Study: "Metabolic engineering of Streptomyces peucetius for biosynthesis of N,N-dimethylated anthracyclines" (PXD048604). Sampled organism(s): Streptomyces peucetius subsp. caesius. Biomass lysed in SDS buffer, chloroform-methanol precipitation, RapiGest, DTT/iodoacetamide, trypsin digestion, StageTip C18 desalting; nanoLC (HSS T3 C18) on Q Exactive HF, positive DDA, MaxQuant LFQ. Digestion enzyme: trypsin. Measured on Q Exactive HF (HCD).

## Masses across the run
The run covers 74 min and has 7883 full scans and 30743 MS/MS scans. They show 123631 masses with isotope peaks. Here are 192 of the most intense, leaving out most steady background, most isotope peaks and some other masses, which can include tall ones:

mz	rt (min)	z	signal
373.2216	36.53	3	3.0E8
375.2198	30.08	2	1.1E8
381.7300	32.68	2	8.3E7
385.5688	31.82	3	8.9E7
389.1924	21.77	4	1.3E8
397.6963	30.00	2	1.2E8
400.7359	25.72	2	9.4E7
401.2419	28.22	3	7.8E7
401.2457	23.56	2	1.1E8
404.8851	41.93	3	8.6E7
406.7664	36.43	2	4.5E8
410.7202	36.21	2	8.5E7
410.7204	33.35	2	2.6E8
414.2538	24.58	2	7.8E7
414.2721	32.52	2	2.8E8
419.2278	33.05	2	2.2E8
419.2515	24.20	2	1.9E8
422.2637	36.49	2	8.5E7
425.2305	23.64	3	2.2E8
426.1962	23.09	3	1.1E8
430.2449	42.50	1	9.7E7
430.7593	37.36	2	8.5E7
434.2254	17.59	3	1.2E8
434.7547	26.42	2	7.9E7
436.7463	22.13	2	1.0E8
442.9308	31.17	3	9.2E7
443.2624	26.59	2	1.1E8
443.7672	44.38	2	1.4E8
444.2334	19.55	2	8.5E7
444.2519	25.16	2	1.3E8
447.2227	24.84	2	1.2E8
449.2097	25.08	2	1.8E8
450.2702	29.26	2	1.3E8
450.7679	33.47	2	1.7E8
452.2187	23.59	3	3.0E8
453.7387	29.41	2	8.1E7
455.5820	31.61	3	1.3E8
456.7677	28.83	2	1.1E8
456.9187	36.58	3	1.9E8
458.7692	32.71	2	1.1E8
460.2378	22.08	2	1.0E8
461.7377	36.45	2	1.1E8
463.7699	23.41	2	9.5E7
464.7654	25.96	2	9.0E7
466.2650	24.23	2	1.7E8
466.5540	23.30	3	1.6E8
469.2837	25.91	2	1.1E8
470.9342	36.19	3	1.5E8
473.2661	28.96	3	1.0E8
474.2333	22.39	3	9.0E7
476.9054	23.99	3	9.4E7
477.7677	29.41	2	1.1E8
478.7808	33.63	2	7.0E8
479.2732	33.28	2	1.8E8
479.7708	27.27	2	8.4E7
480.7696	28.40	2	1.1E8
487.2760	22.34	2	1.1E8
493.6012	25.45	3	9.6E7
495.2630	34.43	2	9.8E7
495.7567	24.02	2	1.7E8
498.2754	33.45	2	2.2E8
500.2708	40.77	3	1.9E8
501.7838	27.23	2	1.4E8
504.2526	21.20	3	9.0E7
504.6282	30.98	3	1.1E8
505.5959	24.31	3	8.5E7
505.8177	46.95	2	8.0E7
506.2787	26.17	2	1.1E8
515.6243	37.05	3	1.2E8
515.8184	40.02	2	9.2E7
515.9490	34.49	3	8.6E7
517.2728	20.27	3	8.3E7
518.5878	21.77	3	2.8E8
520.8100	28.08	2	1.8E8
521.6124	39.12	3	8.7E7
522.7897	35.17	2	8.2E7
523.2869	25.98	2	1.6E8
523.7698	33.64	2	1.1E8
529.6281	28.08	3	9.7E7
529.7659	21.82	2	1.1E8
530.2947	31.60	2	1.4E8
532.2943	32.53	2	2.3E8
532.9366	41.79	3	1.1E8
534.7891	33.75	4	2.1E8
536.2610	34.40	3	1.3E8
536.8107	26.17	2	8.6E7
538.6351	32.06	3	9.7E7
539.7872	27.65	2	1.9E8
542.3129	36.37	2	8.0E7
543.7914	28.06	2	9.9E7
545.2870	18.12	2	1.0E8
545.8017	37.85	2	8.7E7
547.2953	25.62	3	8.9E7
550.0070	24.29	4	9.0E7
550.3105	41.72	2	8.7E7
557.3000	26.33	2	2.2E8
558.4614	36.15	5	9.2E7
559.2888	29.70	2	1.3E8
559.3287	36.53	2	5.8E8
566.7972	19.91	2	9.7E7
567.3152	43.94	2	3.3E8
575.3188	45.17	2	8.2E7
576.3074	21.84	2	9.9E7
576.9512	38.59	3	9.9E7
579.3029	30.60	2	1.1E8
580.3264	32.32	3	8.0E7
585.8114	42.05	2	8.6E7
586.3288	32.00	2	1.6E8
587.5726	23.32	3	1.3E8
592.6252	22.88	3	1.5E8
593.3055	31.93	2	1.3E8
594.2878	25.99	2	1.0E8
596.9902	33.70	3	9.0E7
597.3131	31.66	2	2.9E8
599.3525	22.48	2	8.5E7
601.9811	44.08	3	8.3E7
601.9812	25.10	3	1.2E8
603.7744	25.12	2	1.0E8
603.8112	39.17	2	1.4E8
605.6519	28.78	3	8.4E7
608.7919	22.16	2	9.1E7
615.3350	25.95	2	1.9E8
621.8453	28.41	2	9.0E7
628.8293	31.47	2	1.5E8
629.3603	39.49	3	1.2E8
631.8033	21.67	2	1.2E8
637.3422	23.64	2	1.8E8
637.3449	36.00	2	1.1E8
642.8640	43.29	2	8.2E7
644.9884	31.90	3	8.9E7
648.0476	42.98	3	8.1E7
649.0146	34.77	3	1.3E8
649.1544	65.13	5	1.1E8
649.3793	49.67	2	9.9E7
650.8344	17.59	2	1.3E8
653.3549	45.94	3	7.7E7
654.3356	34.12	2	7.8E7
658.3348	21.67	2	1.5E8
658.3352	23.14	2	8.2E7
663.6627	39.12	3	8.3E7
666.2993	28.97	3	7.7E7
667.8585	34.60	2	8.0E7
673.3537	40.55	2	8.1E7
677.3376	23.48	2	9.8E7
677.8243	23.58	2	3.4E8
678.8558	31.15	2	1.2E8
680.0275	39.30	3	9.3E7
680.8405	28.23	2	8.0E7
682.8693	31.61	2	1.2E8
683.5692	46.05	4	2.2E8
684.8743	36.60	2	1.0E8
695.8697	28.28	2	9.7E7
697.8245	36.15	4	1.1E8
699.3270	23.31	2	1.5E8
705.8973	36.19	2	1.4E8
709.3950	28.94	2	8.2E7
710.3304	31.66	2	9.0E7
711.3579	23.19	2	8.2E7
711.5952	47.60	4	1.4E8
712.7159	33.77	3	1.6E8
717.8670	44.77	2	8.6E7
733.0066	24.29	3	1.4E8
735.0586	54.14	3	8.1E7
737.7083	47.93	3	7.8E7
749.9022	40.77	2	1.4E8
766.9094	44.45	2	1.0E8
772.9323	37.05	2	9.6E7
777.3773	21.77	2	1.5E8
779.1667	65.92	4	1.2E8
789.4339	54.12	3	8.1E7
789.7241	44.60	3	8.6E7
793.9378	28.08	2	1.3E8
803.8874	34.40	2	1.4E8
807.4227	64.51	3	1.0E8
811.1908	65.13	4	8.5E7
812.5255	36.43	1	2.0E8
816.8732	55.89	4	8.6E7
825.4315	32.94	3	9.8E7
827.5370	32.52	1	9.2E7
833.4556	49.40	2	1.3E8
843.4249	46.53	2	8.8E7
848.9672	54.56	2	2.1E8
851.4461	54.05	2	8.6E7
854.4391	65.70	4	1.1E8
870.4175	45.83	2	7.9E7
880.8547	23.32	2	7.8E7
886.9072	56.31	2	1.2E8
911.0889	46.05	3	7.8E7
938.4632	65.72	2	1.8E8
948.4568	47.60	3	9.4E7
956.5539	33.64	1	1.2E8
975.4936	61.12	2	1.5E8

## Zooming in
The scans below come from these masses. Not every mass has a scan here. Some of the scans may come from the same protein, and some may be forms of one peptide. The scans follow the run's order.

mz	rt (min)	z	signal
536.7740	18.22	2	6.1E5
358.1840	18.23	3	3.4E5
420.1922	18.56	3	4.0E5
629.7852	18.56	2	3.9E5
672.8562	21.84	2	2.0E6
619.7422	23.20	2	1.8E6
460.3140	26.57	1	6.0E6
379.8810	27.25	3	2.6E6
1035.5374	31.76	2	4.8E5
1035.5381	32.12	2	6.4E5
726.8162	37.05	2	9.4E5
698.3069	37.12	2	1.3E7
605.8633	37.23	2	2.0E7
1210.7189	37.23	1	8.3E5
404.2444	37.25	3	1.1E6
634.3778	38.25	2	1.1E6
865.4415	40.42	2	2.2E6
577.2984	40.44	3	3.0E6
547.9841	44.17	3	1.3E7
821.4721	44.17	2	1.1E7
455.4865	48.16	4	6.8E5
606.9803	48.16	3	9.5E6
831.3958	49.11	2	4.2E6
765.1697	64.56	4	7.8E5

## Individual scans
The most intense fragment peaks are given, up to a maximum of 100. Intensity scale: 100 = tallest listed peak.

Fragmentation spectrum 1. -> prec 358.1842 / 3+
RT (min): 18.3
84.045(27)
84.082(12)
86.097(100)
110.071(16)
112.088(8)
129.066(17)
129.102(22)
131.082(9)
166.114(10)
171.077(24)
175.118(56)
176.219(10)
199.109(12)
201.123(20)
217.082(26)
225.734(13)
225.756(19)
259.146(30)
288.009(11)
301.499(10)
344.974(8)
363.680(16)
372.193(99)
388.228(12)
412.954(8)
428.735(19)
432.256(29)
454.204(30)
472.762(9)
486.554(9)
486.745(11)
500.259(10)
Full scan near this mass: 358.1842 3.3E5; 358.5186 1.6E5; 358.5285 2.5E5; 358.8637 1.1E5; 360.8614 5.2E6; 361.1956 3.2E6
Peptide: TDIPEGERR - probable
Protein: 10 kDa chaperonin (OGH68_13120, A0ABY6I900)
Assigned peaks: Imm-E-H2O at 84.05, Imm-L/I at 86.10, Imm-R-NH3 at 112.09, y2++ at 166.11, y1 at 175.12, b2 at 217.08, y4++ at 259.15, y6-NH3++ at 363.68, y6++ at 372.19, y7++ at 428.74, y4-NH3 at 500.26

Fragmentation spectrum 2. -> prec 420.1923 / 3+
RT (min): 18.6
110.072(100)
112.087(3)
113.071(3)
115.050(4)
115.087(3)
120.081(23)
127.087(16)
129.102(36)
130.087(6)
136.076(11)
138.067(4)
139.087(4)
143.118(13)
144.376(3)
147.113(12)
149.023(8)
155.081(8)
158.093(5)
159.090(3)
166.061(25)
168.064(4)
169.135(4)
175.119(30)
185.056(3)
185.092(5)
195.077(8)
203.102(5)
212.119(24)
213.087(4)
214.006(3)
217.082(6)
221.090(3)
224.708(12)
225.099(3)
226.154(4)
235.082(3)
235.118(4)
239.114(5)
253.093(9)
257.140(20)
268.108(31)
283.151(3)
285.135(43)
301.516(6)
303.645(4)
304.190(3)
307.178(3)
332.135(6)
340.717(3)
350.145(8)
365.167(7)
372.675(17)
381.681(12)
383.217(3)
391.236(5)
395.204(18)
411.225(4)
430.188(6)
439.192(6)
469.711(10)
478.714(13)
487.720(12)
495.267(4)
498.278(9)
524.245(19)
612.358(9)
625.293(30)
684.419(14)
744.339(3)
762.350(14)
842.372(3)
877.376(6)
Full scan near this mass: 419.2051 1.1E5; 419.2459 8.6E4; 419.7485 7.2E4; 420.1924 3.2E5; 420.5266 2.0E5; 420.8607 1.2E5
Peptide: FHPDHTEGYR - confident
Protein: 5-deoxy-glucuronate isomerase (iolB, A0ABY6I5B7)
Assigned peaks: Imm-H at 110.07, Imm-R-NH3 at 112.09, Imm-F at 120.08, Imm-Y at 136.08, y1-NH3 at 158.09, y1 at 175.12, int. PD-CO at 185.09, int. PD at 213.09, int. GY at 221.09, int. DH-CO at 225.10, int. HP at 235.12, int. HT at 239.11, int. DH at 253.09, a2 at 257.14, b2 at 285.14, int. HPD at 350.15, y6-H2O++ at 372.68, y6++ at 381.68, y3 at 395.20, y7-H2O++ at 430.19, y7++ at 439.19, y8-H2O++ at 478.71, y8++ at 487.72, y4 at 524.25, y5 at 625.29, y6-H2O at 744.34, y6 at 762.35, y7 at 877.38

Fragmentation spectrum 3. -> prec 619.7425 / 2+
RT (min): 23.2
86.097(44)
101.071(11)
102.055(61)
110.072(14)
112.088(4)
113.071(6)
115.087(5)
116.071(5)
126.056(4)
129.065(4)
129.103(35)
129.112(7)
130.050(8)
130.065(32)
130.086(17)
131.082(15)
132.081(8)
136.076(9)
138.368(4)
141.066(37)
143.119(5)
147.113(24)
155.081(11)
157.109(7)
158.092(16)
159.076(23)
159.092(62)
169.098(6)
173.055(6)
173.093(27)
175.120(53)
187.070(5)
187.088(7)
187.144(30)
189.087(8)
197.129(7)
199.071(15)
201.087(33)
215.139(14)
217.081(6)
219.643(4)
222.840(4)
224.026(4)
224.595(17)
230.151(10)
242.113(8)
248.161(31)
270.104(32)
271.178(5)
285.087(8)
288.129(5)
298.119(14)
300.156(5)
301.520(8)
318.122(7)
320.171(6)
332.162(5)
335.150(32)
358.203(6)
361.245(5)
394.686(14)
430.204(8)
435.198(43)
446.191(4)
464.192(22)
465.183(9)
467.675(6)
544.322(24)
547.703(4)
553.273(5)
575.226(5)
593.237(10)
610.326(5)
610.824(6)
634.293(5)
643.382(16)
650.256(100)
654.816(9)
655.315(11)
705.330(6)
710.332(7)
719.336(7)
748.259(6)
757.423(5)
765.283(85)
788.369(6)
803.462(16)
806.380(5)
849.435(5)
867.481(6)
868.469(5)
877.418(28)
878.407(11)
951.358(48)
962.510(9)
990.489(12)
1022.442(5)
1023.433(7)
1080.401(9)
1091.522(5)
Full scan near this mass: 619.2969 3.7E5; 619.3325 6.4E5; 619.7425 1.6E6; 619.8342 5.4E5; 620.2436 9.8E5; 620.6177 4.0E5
Peptide: ASEWDGEEC(cam)R - confident
Assigned peaks: Imm-E at 102.06, Imm-R-NH3 at 112.09, Imm-R at 129.11, a2 at 131.08, b2-H2O at 141.07, y1-H2O at 157.11, y1-NH3 at 158.09, b2 at 159.08, Imm-W at 159.09, y1 at 175.12, y2-NH3 at 318.12, y2 at 335.15, y3 at 464.19, y7-NH3++ at 467.68, y4-H2O at 575.23, y4 at 593.24, y5 at 650.26, y6-NH3 at 748.26, y6 at 765.28, y7 at 951.36, y8 at 1080.40

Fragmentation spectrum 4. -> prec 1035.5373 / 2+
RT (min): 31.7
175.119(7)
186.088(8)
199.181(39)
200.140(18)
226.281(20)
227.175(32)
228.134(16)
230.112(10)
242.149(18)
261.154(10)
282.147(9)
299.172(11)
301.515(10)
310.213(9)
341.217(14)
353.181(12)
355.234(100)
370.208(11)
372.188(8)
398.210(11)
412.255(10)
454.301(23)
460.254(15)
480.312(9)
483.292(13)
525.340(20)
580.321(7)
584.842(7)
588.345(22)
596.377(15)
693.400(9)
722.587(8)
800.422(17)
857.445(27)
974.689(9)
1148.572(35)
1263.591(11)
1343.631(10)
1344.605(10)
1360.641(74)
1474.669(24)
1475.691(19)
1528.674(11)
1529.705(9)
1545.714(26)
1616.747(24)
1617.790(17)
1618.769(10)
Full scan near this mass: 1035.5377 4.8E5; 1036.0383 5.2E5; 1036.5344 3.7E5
Peptide: INLIAGGERM(ox)VYTRM(ox)TGR - likely
Protein: ABC transporter ATP-binding protein (OGH68_15825, A0ABY6I721), if the peptide is right
Assigned peaks: y1 at 175.12, a2 at 200.14, b2 at 228.13, b3 at 341.22, b4 at 454.30, b5 at 525.34, y13-NH3 at 1528.67, y13 at 1545.71, y14 at 1616.75

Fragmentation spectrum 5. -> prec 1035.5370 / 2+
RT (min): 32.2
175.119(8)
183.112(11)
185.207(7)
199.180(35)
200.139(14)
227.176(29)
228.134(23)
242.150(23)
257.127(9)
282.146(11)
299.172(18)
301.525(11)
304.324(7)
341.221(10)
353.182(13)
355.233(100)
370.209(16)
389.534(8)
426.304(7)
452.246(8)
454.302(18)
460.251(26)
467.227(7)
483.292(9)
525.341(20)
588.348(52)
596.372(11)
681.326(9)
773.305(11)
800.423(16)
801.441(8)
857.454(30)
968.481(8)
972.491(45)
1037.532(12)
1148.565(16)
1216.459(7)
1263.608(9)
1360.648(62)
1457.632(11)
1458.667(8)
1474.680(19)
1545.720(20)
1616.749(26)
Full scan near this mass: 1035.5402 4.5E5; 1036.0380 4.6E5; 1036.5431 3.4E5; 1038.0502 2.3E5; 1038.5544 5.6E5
Peptide: INLIAGGERM(ox)VYTRM(ox)TGR - likely
Protein: ABC transporter ATP-binding protein (OGH68_15825, A0ABY6I721), if the peptide is right
Assigned peaks: y1 at 175.12, a2 at 200.14, b2 at 228.13, b3 at 341.22, a4 at 426.30, b4 at 454.30, b5 at 525.34, y13 at 1545.72, y14 at 1616.75

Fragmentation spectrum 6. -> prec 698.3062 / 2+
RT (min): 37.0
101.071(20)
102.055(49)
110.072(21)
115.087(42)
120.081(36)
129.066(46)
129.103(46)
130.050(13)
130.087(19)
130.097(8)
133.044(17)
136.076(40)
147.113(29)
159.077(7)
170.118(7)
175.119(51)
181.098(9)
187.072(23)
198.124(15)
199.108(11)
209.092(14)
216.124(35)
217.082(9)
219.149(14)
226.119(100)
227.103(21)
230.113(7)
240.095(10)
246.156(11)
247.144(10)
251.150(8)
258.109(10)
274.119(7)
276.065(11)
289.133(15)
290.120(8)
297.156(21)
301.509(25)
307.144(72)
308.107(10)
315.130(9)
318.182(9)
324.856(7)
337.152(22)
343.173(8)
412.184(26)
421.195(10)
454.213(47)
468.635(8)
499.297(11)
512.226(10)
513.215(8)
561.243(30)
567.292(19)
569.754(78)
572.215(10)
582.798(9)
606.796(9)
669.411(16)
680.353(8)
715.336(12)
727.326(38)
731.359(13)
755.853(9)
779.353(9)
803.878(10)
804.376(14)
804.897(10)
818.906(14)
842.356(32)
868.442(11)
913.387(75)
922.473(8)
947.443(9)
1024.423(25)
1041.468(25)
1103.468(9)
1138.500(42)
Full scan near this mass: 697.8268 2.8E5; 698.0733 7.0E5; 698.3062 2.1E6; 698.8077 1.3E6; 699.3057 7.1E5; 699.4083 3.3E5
Peptide: AGEPQADC(cam)LFC(cam)K - confident
Protein: Histidine triad nucleotide-binding protein (OGH68_11545, A0ABY6I5E8)
Assigned peaks: a2 at 101.07, Imm-E at 102.06, Imm-F at 120.08, b2 at 129.07, y1-H2O at 129.10, y1-NH3 at 130.09, Imm-C(cam) at 133.04, y1 at 147.11, int. GE-CO at 159.08, int. GE at 187.07, int. PQ-CO at 198.12, int. EP-CO at 199.11, int. EP-H2O at 209.09, int. PQ at 226.12, int. EP at 227.10, a3 at 230.11, b3-H2O at 240.10, b3 at 258.11, int. DC(cam) at 276.07, y2-H2O at 289.13, y2-NH3 at 290.12, int. PQA at 297.16, y2 at 307.14, int. FC(cam) at 308.11, int. QAD at 315.13, b4-H2O at 337.15, int. GEPQ at 412.18, y3 at 454.21, y8-H2O++ at 512.23, y9-NH3++ at 561.24, y4 at 567.29, y9++ at 569.75, int. PQADC(cam) at 572.22, y5 at 727.33, y6 at 842.36, y7 at 913.39, y8-NH3 at 1024.42, y9 at 1138.50

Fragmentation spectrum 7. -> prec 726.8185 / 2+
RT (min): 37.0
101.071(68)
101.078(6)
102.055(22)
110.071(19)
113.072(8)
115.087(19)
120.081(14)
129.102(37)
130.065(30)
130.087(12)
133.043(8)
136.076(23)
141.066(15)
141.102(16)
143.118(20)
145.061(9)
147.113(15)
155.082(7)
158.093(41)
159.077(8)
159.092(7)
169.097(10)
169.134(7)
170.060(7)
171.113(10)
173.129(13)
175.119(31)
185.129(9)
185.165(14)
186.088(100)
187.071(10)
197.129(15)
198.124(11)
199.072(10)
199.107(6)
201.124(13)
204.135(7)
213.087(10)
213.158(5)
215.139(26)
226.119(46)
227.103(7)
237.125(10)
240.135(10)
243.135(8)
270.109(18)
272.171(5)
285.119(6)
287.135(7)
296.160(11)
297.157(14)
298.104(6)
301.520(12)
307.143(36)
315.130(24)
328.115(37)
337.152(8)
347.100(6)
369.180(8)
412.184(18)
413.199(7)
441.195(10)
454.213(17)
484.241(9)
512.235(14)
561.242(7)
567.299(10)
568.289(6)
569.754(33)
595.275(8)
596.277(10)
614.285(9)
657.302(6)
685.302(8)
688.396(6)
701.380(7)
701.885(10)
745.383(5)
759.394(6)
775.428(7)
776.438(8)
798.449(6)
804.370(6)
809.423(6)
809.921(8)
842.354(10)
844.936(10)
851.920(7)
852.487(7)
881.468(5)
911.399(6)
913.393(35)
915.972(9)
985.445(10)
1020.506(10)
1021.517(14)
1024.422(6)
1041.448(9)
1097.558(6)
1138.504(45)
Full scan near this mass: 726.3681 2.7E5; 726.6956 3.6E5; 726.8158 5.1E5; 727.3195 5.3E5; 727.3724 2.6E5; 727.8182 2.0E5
Against scan 6, this peptide measures about 57.02 Da heavier. Shared peaks include scan 6's y1, y2, y3, y4, y6, y7, y9 and y9++. Shifted by that mass: scan 6's b2 to 186.09, b3 to 315.13.
Peptide: (cam)-AGEPQADC(cam)LFC(cam)K - likely
Protein: Histidine triad nucleotide-binding protein (OGH68_11545, A0ABY6I5E8), if the peptide is right
Assigned peaks: a1 at 101.07, Imm-E at 102.06, Imm-F at 120.08, y1-H2O at 129.10, y1-NH3 at 130.09, Imm-C(cam) at 133.04, y1 at 147.11, a2 at 158.09, b2 at 186.09, a3 at 287.14, int. PQA at 297.16, y2 at 307.14, b3 at 315.13, int. ADC(cam) at 347.10, b4 at 412.18, y3 at 454.21, y9-NH3++ at 561.24, y4 at 567.30, y9++ at 569.75, int. PQADC(cam)L at 685.30, y6 at 842.35, y7 at 913.39, y8-NH3 at 1024.42, y8 at 1041.45, y9 at 1138.50

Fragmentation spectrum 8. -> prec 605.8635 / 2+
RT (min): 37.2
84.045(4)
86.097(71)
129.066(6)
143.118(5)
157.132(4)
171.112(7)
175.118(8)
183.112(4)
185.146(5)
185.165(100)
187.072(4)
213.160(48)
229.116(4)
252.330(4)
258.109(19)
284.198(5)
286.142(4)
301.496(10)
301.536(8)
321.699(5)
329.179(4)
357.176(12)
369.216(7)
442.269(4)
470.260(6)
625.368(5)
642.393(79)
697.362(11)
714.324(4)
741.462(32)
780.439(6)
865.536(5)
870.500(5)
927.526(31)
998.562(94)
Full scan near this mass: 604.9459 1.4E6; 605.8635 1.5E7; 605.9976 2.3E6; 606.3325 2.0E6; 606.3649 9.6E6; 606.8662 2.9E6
Peptide: IVAGEVPATVVR - confident
Protein: Histidine triad nucleotide-binding protein (OGH68_11545, A0ABY6I5E8)
Assigned peaks: Imm-E-H2O at 84.05, Imm-L/I at 86.10, int. AG at 129.07, int. VA-CO at 143.12, int. VA at 171.11, y1 at 175.12, a2 at 185.17, int. GE at 187.07, b2 at 213.16, int. AGE at 258.11, b3 at 284.20, int. GEV at 286.14, y6++ at 321.70, int. VAGE at 357.18, int. VPAT at 369.22, a5 at 442.27, b5 at 470.26, y6-NH3 at 625.37, y6 at 642.39, y7 at 741.46, y8 at 870.50, y9 at 927.53, y10 at 998.56

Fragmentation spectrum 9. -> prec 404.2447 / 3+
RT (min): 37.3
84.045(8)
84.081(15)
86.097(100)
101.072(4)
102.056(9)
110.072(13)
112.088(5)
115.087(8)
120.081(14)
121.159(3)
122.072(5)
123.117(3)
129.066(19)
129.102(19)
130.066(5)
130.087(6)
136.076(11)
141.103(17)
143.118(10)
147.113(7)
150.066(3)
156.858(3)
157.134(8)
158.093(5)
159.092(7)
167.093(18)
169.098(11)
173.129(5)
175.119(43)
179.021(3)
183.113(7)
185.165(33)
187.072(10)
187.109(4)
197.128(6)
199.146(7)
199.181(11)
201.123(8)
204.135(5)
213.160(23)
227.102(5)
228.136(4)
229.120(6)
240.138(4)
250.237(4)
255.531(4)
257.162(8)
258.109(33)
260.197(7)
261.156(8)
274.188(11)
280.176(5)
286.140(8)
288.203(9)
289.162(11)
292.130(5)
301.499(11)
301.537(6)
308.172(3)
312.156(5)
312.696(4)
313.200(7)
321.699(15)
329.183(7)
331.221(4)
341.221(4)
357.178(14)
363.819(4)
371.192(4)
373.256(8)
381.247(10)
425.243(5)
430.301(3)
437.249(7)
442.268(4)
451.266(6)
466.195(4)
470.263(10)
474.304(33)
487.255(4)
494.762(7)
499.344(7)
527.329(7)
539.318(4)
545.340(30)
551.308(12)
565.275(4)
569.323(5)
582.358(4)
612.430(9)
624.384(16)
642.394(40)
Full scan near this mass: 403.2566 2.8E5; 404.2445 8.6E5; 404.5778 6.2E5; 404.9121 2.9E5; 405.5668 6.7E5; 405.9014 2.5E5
Same neutral mass as scan 8, in a different charge state and at about the same time. The peaks in common include scan 8's b2, b5, y1, y6 and y6++.
Peptide: IVAGEVPATVVR - confident
Protein: Histidine triad nucleotide-binding protein (OGH68_11545, A0ABY6I5E8)
Assigned peaks: Imm-E-H2O at 84.05, Imm-L/I at 86.10, int. AG-CO at 101.07, Imm-E at 102.06, Imm-R-NH3 at 112.09, int. AG at 129.07, int. PA-CO at 141.10, y1-NH3 at 158.09, int. PA at 169.10, int. TV-CO at 173.13, y1 at 175.12, int. TV-H2O at 183.11, a2 at 185.17, int. GE at 187.07, int. VP at 197.13, int. VV at 199.15, int. TV at 201.12, b2 at 213.16, int. VAG at 228.14, int. EV at 229.12, y2-NH3 at 257.16, int. AGE at 258.11, y2 at 274.19, int. GEV at 286.14, y6-H2O++ at 312.70, y6++ at 321.70, b4 at 341.22, int. VAGE at 357.18, y3 at 373.26, a5 at 442.27, b5 at 470.26, y4 at 474.30, y5-H2O at 527.33, y5 at 545.34, b6 at 569.32, y6-H2O at 624.38, y6 at 642.39

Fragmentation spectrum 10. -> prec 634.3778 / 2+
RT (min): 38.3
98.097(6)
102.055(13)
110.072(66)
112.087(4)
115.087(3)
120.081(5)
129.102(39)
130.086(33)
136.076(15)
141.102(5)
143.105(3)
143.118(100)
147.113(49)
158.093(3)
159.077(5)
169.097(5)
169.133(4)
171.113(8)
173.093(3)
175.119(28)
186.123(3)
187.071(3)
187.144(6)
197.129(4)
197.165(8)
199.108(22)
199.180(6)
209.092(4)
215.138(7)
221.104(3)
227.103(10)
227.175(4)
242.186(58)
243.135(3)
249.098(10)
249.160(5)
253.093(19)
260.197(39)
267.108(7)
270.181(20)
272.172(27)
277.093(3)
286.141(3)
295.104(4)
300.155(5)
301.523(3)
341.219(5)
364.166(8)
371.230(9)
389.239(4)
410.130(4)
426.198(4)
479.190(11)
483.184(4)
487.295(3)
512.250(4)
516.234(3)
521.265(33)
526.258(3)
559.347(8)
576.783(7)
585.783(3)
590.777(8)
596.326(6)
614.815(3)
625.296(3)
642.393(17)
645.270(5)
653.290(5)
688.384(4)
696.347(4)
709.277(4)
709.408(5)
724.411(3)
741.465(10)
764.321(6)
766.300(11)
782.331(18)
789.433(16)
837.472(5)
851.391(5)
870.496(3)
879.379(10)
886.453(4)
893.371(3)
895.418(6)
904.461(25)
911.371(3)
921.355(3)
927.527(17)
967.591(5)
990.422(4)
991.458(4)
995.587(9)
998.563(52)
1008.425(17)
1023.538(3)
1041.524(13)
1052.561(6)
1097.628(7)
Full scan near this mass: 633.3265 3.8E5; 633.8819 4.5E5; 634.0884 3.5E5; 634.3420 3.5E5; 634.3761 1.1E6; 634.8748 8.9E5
Relative to scan 8, the neutral mass is about 57.03 Da heavier. Shared peaks include scan 8's y1, y6, y7, y8, y9 and y10. Moved by the same mass: that scan's b2 to 270.18, b3 to 341.22.
Peptide: (cam)-IVAGEVPATVVR - probable
Protein: Histidine triad nucleotide-binding protein (OGH68_11545, A0ABY6I5E8)
Assigned peaks: Imm-E at 102.06, Imm-R-NH3 at 112.09, a1 at 143.12, y1-NH3 at 158.09, b1 at 171.11, y1 at 175.12, a2 at 242.19, b2 at 270.18, int. GEV at 286.14, b3 at 341.22, y7++ at 371.23, y6 at 642.39, y7 at 741.47, y8 at 870.50, y9 at 927.53, y10 at 998.56, y11 at 1097.63

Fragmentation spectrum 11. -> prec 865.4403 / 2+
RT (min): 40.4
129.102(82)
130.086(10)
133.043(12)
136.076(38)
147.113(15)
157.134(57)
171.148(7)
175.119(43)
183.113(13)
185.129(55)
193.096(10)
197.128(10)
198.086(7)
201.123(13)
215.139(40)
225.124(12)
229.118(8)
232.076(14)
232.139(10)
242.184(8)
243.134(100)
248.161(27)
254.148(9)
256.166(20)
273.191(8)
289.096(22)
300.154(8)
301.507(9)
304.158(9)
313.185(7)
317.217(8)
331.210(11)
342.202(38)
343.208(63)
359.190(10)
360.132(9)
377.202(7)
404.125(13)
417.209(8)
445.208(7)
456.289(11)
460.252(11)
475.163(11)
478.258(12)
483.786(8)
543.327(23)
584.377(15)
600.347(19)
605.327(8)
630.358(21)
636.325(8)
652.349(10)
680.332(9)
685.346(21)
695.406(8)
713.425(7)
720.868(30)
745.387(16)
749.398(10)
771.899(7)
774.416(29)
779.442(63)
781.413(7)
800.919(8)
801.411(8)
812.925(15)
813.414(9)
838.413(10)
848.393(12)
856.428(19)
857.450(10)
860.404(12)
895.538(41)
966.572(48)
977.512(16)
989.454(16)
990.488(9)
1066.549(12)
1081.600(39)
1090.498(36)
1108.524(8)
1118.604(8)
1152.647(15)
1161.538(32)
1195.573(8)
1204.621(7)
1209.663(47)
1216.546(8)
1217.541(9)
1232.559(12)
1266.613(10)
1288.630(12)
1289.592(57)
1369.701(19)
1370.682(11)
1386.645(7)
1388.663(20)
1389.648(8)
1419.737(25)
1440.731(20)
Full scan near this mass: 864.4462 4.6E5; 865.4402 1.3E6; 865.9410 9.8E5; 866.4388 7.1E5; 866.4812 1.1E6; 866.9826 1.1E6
Peptide: IEVVGAATEDDAVEVGR - confident
Assigned peaks: y1 at 175.12, a2 at 215.14, b2-H2O at 225.12, y2 at 232.14, b2 at 243.13, int. VVG at 256.17, y3 at 331.21, b3 at 342.20, y4 at 460.25, y6 at 630.36, y7 at 745.39, prec-H2O++ at 856.43, y8 at 860.40, y9 at 989.45, y10 at 1090.50, y11 at 1161.54, y13 at 1289.59, y14 at 1388.66
Likely interfering peptide: ELGYAEGDIEFKETK (2+), giving y1 at 147.11, y2 at 248.16, b3 at 300.15, y3 at 377.20, y6 at 781.41, y11 at 1266.61

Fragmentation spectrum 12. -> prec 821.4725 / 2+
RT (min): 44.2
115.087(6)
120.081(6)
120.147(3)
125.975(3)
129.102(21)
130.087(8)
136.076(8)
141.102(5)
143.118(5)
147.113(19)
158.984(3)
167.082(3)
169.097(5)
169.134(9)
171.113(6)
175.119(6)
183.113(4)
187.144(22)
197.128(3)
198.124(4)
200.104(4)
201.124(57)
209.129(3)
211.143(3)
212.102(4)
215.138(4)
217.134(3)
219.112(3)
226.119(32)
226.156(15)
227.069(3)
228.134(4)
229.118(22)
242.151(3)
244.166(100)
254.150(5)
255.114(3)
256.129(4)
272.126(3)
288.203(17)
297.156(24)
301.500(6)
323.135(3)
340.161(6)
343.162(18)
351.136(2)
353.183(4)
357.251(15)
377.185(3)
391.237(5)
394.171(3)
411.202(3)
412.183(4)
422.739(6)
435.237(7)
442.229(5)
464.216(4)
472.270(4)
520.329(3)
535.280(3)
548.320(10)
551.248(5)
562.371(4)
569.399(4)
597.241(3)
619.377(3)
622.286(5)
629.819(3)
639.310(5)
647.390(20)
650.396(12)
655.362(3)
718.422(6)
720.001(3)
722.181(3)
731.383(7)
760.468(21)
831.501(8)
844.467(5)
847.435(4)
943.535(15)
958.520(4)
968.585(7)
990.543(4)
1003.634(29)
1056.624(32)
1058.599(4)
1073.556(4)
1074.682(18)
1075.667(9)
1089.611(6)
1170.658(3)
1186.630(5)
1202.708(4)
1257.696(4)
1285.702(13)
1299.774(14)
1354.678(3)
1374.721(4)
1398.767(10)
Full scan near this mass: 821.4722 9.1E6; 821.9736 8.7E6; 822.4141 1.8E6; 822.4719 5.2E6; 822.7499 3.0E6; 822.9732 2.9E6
Peptide: DINPQAPTHVLVIPK - confident
Protein: Histidine triad nucleotide-binding protein (OGH68_11545, A0ABY6I5E8)
Assigned peaks: y1-H2O at 129.10, y1-NH3 at 130.09, int. AP-CO at 141.10, y1 at 147.11, int. AP at 169.10, int. PQ-CO at 198.12, int. QA at 200.10, a2 at 201.12, int. IP at 211.14, int. NP at 212.10, int. PQ at 226.12, y2-H2O at 226.16, int. IN at 228.13, b2 at 229.12, y2 at 244.17, int. PQA at 297.16, int. NPQ at 340.16, b3 at 343.16, y3 at 357.25, int. NPQA at 411.20, int. PTHV at 435.24, int. PTHVL at 548.32, b5-NH3 at 551.25, y5 at 569.40, b6-NH3 at 622.29, b6 at 639.31, int. PTHVLV at 647.39, y12++ at 650.40, y9 at 1003.63, b10 at 1073.56, y10 at 1074.68, b11 at 1186.63, y11 at 1202.71, a12 at 1257.70, b12 at 1285.70, y12 at 1299.77, b13 at 1398.77

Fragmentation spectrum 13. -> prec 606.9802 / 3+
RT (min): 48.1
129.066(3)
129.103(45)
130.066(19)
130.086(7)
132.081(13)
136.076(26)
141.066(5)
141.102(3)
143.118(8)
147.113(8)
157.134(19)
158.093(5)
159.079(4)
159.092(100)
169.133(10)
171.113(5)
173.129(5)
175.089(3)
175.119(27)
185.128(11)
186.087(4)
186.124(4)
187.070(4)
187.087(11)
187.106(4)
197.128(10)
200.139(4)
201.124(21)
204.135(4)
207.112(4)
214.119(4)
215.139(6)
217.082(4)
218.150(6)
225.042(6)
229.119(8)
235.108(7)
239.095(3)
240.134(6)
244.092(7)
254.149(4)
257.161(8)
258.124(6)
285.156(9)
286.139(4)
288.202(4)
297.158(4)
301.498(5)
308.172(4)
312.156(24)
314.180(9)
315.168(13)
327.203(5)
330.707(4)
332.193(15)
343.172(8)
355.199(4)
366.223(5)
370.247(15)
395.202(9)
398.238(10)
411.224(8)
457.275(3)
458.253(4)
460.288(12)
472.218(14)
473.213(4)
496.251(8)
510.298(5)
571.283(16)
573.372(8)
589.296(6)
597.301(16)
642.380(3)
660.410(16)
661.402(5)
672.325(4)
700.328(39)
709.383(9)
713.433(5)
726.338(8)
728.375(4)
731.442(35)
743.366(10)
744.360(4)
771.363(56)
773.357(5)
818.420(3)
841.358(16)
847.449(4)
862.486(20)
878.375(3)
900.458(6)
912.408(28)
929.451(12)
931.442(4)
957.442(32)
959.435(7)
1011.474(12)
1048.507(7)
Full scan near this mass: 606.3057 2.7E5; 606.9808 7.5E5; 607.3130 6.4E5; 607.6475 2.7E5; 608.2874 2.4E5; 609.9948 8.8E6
Peptide: RADEVEAWMASLKQGK - confident
Assigned peaks: y1-H2O at 129.10, y1-NH3 at 130.09, y1 at 147.11, Imm-W at 159.09, y2-H2O at 186.12, y2-NH3 at 187.11, y2 at 204.14, y3-H2O at 314.18, y3-NH3 at 315.17, y6++ at 330.71, y3 at 332.19, b3 at 343.17, y7++ at 366.22, int. LKQ at 370.25, int. SLKQ at 457.28, y4 at 460.29, b4 at 472.22, b5 at 571.28, y5 at 573.37, y6 at 660.41, b6 at 700.33, y7-H2O at 713.43, y7 at 731.44, a7 at 743.37, b7 at 771.36, y8 at 862.49, a8 at 929.45, b8 at 957.44

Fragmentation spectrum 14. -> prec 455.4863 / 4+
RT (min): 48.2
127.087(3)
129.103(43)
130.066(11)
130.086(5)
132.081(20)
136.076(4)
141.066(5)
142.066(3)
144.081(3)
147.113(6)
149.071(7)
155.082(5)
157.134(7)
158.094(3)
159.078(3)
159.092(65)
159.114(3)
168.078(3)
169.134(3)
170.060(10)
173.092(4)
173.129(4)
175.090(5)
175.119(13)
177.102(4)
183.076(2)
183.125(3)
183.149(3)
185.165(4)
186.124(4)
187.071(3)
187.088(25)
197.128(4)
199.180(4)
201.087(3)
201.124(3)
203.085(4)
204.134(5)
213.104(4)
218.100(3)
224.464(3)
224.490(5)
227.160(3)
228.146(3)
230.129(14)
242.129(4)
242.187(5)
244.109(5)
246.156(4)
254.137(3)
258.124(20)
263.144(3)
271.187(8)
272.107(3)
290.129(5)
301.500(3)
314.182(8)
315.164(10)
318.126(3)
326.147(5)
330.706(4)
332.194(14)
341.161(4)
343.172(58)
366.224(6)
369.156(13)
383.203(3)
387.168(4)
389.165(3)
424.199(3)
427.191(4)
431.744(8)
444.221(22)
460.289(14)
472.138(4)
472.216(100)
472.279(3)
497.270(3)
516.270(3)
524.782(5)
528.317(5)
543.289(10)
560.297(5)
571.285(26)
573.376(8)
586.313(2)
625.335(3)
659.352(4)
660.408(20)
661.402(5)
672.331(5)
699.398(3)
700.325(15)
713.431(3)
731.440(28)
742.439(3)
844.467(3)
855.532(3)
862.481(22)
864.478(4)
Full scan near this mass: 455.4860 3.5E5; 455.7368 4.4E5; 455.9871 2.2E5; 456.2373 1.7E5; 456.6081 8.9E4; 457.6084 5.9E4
Same neutral mass as scan 13, at another charge and at about the same time. The peaks in common include scan 13's y3, y4, y5, y6, y6++, y7, y7++ and y8.
Peptide: RADEVEAWMASLKQGK - confident
Assigned peaks: y1-H2O at 129.10, y1-NH3 at 130.09, int. AS-H2O at 141.07, y1 at 147.11, int. AS at 159.08, Imm-W at 159.09, int. EA-CO at 173.09, int. SL-CO at 173.13, int. MA-CO at 175.09, int. EA-H2O at 183.08, y2-H2O at 186.12, int. AD at 187.07, int. EA at 201.09, int. SL at 201.12, int. MA at 203.09, y2 at 204.13, b2 at 228.15, int. AW-CO at 230.13, int. LK at 242.19, int. AW at 258.12, y3-H2O at 314.18, y3-NH3 at 315.16, int. WM at 318.13, b3-NH3 at 326.15, y6++ at 330.71, y3 at 332.19, b3 at 343.17, y7++ at 366.22, int. EAW-H2O at 369.16, int. EAW at 387.17, int. AWM at 389.17, y8++ at 431.74, a4 at 444.22, y4 at 460.29, b4 at 472.22, y9-NH3++ at 516.27, y9++ at 524.78, a5 at 543.29, y10++ at 560.30, b5 at 571.29, y5 at 573.38, y6 at 660.41, a6 at 672.33, b6 at 700.33, y7-H2O at 713.43, y7 at 731.44, y8-H2O at 844.47, y8 at 862.48

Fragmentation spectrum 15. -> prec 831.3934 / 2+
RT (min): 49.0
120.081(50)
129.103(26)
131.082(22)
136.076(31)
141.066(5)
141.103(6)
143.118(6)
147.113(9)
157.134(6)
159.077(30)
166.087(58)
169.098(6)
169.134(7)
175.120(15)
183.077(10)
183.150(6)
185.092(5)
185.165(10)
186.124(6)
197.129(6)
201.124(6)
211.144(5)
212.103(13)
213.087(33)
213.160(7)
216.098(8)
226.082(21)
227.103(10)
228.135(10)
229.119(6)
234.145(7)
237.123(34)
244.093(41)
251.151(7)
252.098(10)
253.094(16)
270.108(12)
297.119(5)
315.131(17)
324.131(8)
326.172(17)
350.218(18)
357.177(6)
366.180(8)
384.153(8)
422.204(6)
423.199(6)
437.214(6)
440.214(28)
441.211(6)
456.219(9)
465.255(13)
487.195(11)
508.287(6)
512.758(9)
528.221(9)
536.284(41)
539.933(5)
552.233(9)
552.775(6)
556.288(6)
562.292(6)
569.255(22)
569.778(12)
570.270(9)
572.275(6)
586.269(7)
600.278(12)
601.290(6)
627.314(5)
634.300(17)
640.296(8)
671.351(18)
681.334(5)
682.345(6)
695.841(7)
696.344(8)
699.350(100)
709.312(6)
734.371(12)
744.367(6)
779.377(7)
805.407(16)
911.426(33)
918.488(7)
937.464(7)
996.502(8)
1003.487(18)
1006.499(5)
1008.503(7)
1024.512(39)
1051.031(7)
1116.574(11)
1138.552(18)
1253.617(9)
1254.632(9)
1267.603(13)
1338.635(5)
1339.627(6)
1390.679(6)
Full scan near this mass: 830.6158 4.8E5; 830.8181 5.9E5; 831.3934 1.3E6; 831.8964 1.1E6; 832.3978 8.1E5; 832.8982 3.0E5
Peptide: no peptide assigned

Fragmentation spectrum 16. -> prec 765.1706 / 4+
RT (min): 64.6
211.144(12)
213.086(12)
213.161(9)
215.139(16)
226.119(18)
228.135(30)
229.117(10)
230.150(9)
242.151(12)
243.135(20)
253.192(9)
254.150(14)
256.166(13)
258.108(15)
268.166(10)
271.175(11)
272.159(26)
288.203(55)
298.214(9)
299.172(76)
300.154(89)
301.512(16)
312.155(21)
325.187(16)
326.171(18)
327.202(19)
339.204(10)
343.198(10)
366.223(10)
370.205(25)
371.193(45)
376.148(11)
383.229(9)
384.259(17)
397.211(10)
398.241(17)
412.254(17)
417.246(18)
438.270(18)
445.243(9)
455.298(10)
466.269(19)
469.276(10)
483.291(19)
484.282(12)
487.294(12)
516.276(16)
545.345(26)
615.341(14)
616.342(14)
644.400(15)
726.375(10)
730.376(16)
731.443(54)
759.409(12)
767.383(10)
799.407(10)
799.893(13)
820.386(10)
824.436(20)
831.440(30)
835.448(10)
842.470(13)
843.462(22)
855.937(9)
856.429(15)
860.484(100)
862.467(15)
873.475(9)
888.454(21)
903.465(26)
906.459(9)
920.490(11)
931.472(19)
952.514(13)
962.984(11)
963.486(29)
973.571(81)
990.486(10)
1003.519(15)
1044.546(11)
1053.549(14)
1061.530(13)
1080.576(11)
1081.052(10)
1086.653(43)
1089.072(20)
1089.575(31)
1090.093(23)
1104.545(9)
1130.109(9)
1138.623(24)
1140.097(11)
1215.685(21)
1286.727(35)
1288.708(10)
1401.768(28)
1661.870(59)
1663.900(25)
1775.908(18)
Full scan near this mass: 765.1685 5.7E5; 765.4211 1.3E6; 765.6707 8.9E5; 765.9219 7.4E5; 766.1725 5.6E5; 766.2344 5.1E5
Peptide: GEIALANIVATTKNPYDAELIESVKELR - confident
Assigned peaks: int. IV at 213.16, int. EI-CO at 215.14, int. NI at 228.14, int. TK at 230.15, int. EI at 243.14, int. ALA at 256.17, y2-NH3 at 271.18, a3 at 272.16, y2 at 288.20, int. IAL at 298.21, int. LAN at 299.17, b3 at 300.15, int. NIV at 327.20, a4 at 343.20, y6++ at 366.22, int. ALAN at 370.21, b4 at 371.19, int. PYD at 376.15, int. ANIV at 398.24, int. LANI at 412.25, y3 at 417.25, int. TTKN at 445.24, b5-H2O at 466.27, b5 at 484.28, y8++ at 487.29, y4 at 545.35, y5 at 644.40, y19+++ at 726.38, y6 at 731.44, y20+++ at 759.41, y14++ at 831.44, y7-H2O at 842.47, y7-NH3 at 843.46, y7 at 860.48, y15++ at 888.45, y16++ at 952.51, y8 at 973.57, y18-H2O++ at 1044.55, y18++ at 1053.55, y19-NH3++ at 1080.58, y9 at 1086.65, y19++ at 1089.07, y19++ 13C at 1089.58, y20-NH3++ at 1130.11, y20++ at 1138.62, y10 at 1215.69, y11 at 1286.73, y12 at 1401.77, y14 at 1661.87, y15 at 1775.91

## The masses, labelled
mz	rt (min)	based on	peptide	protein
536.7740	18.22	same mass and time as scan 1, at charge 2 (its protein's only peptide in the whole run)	TDIPEGERR	10 kDa chaperonin (A0ABY6I900) (rests on one peptide)
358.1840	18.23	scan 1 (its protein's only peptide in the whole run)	TDIPEGERR	10 kDa chaperonin (A0ABY6I900) (rests on one peptide)
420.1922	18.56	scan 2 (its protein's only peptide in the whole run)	FHPDHTEGYR	iolB (rests on one peptide)
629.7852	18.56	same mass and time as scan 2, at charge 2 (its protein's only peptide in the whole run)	FHPDHTEGYR	iolB (rests on one peptide)
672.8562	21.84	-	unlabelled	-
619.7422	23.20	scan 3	ASEWDGEEC(cam)R	-
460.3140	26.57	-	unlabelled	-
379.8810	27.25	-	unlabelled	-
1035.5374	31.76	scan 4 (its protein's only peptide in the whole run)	INLIAGGERM(ox)VYTRM(ox)TGR (uncertain)	ABC transporter ATP-binding protein (A0ABY6I721), if the peptide is right (rests on one peptide)
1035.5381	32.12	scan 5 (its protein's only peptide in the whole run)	INLIAGGERM(ox)VYTRM(ox)TGR (uncertain)	ABC transporter ATP-binding protein (A0ABY6I721), if the peptide is right (rests on one peptide)
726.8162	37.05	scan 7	(cam)-AGEPQADC(cam)LFC(cam)K (uncertain)	Histidine triad nucleotide-binding protein (A0ABY6I5E8), if the peptide is right
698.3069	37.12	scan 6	AGEPQADC(cam)LFC(cam)K	Histidine triad nucleotide-binding protein (A0ABY6I5E8)
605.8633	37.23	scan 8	IVAGEVPATVVR	Histidine triad nucleotide-binding protein (A0ABY6I5E8)
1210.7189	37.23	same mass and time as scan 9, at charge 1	IVAGEVPATVVR	Histidine triad nucleotide-binding protein (A0ABY6I5E8)
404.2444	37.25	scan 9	IVAGEVPATVVR	Histidine triad nucleotide-binding protein (A0ABY6I5E8)
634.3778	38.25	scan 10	(cam)-IVAGEVPATVVR	Histidine triad nucleotide-binding protein (A0ABY6I5E8)
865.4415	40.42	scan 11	IEVVGAATEDDAVEVGR	-
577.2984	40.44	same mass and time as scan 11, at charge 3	IEVVGAATEDDAVEVGR	-
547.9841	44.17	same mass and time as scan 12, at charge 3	DINPQAPTHVLVIPK	Histidine triad nucleotide-binding protein (A0ABY6I5E8)
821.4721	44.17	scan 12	DINPQAPTHVLVIPK	Histidine triad nucleotide-binding protein (A0ABY6I5E8)
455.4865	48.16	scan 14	RADEVEAWMASLKQGK	-
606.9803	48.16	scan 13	RADEVEAWMASLKQGK	-
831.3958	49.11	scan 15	unlabelled	-
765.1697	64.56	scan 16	GEIALANIVATTKNPYDAELIESVKELR	-

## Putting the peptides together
- Scans 6, 8, 9, 10 and 12: 3 peptides of Histidine triad nucleotide-binding protein (OGH68_11545, A0ABY6I5E8). These scans cover residues 2-25 and 35-49 of its 119 residues. Scan 7 may belong here too.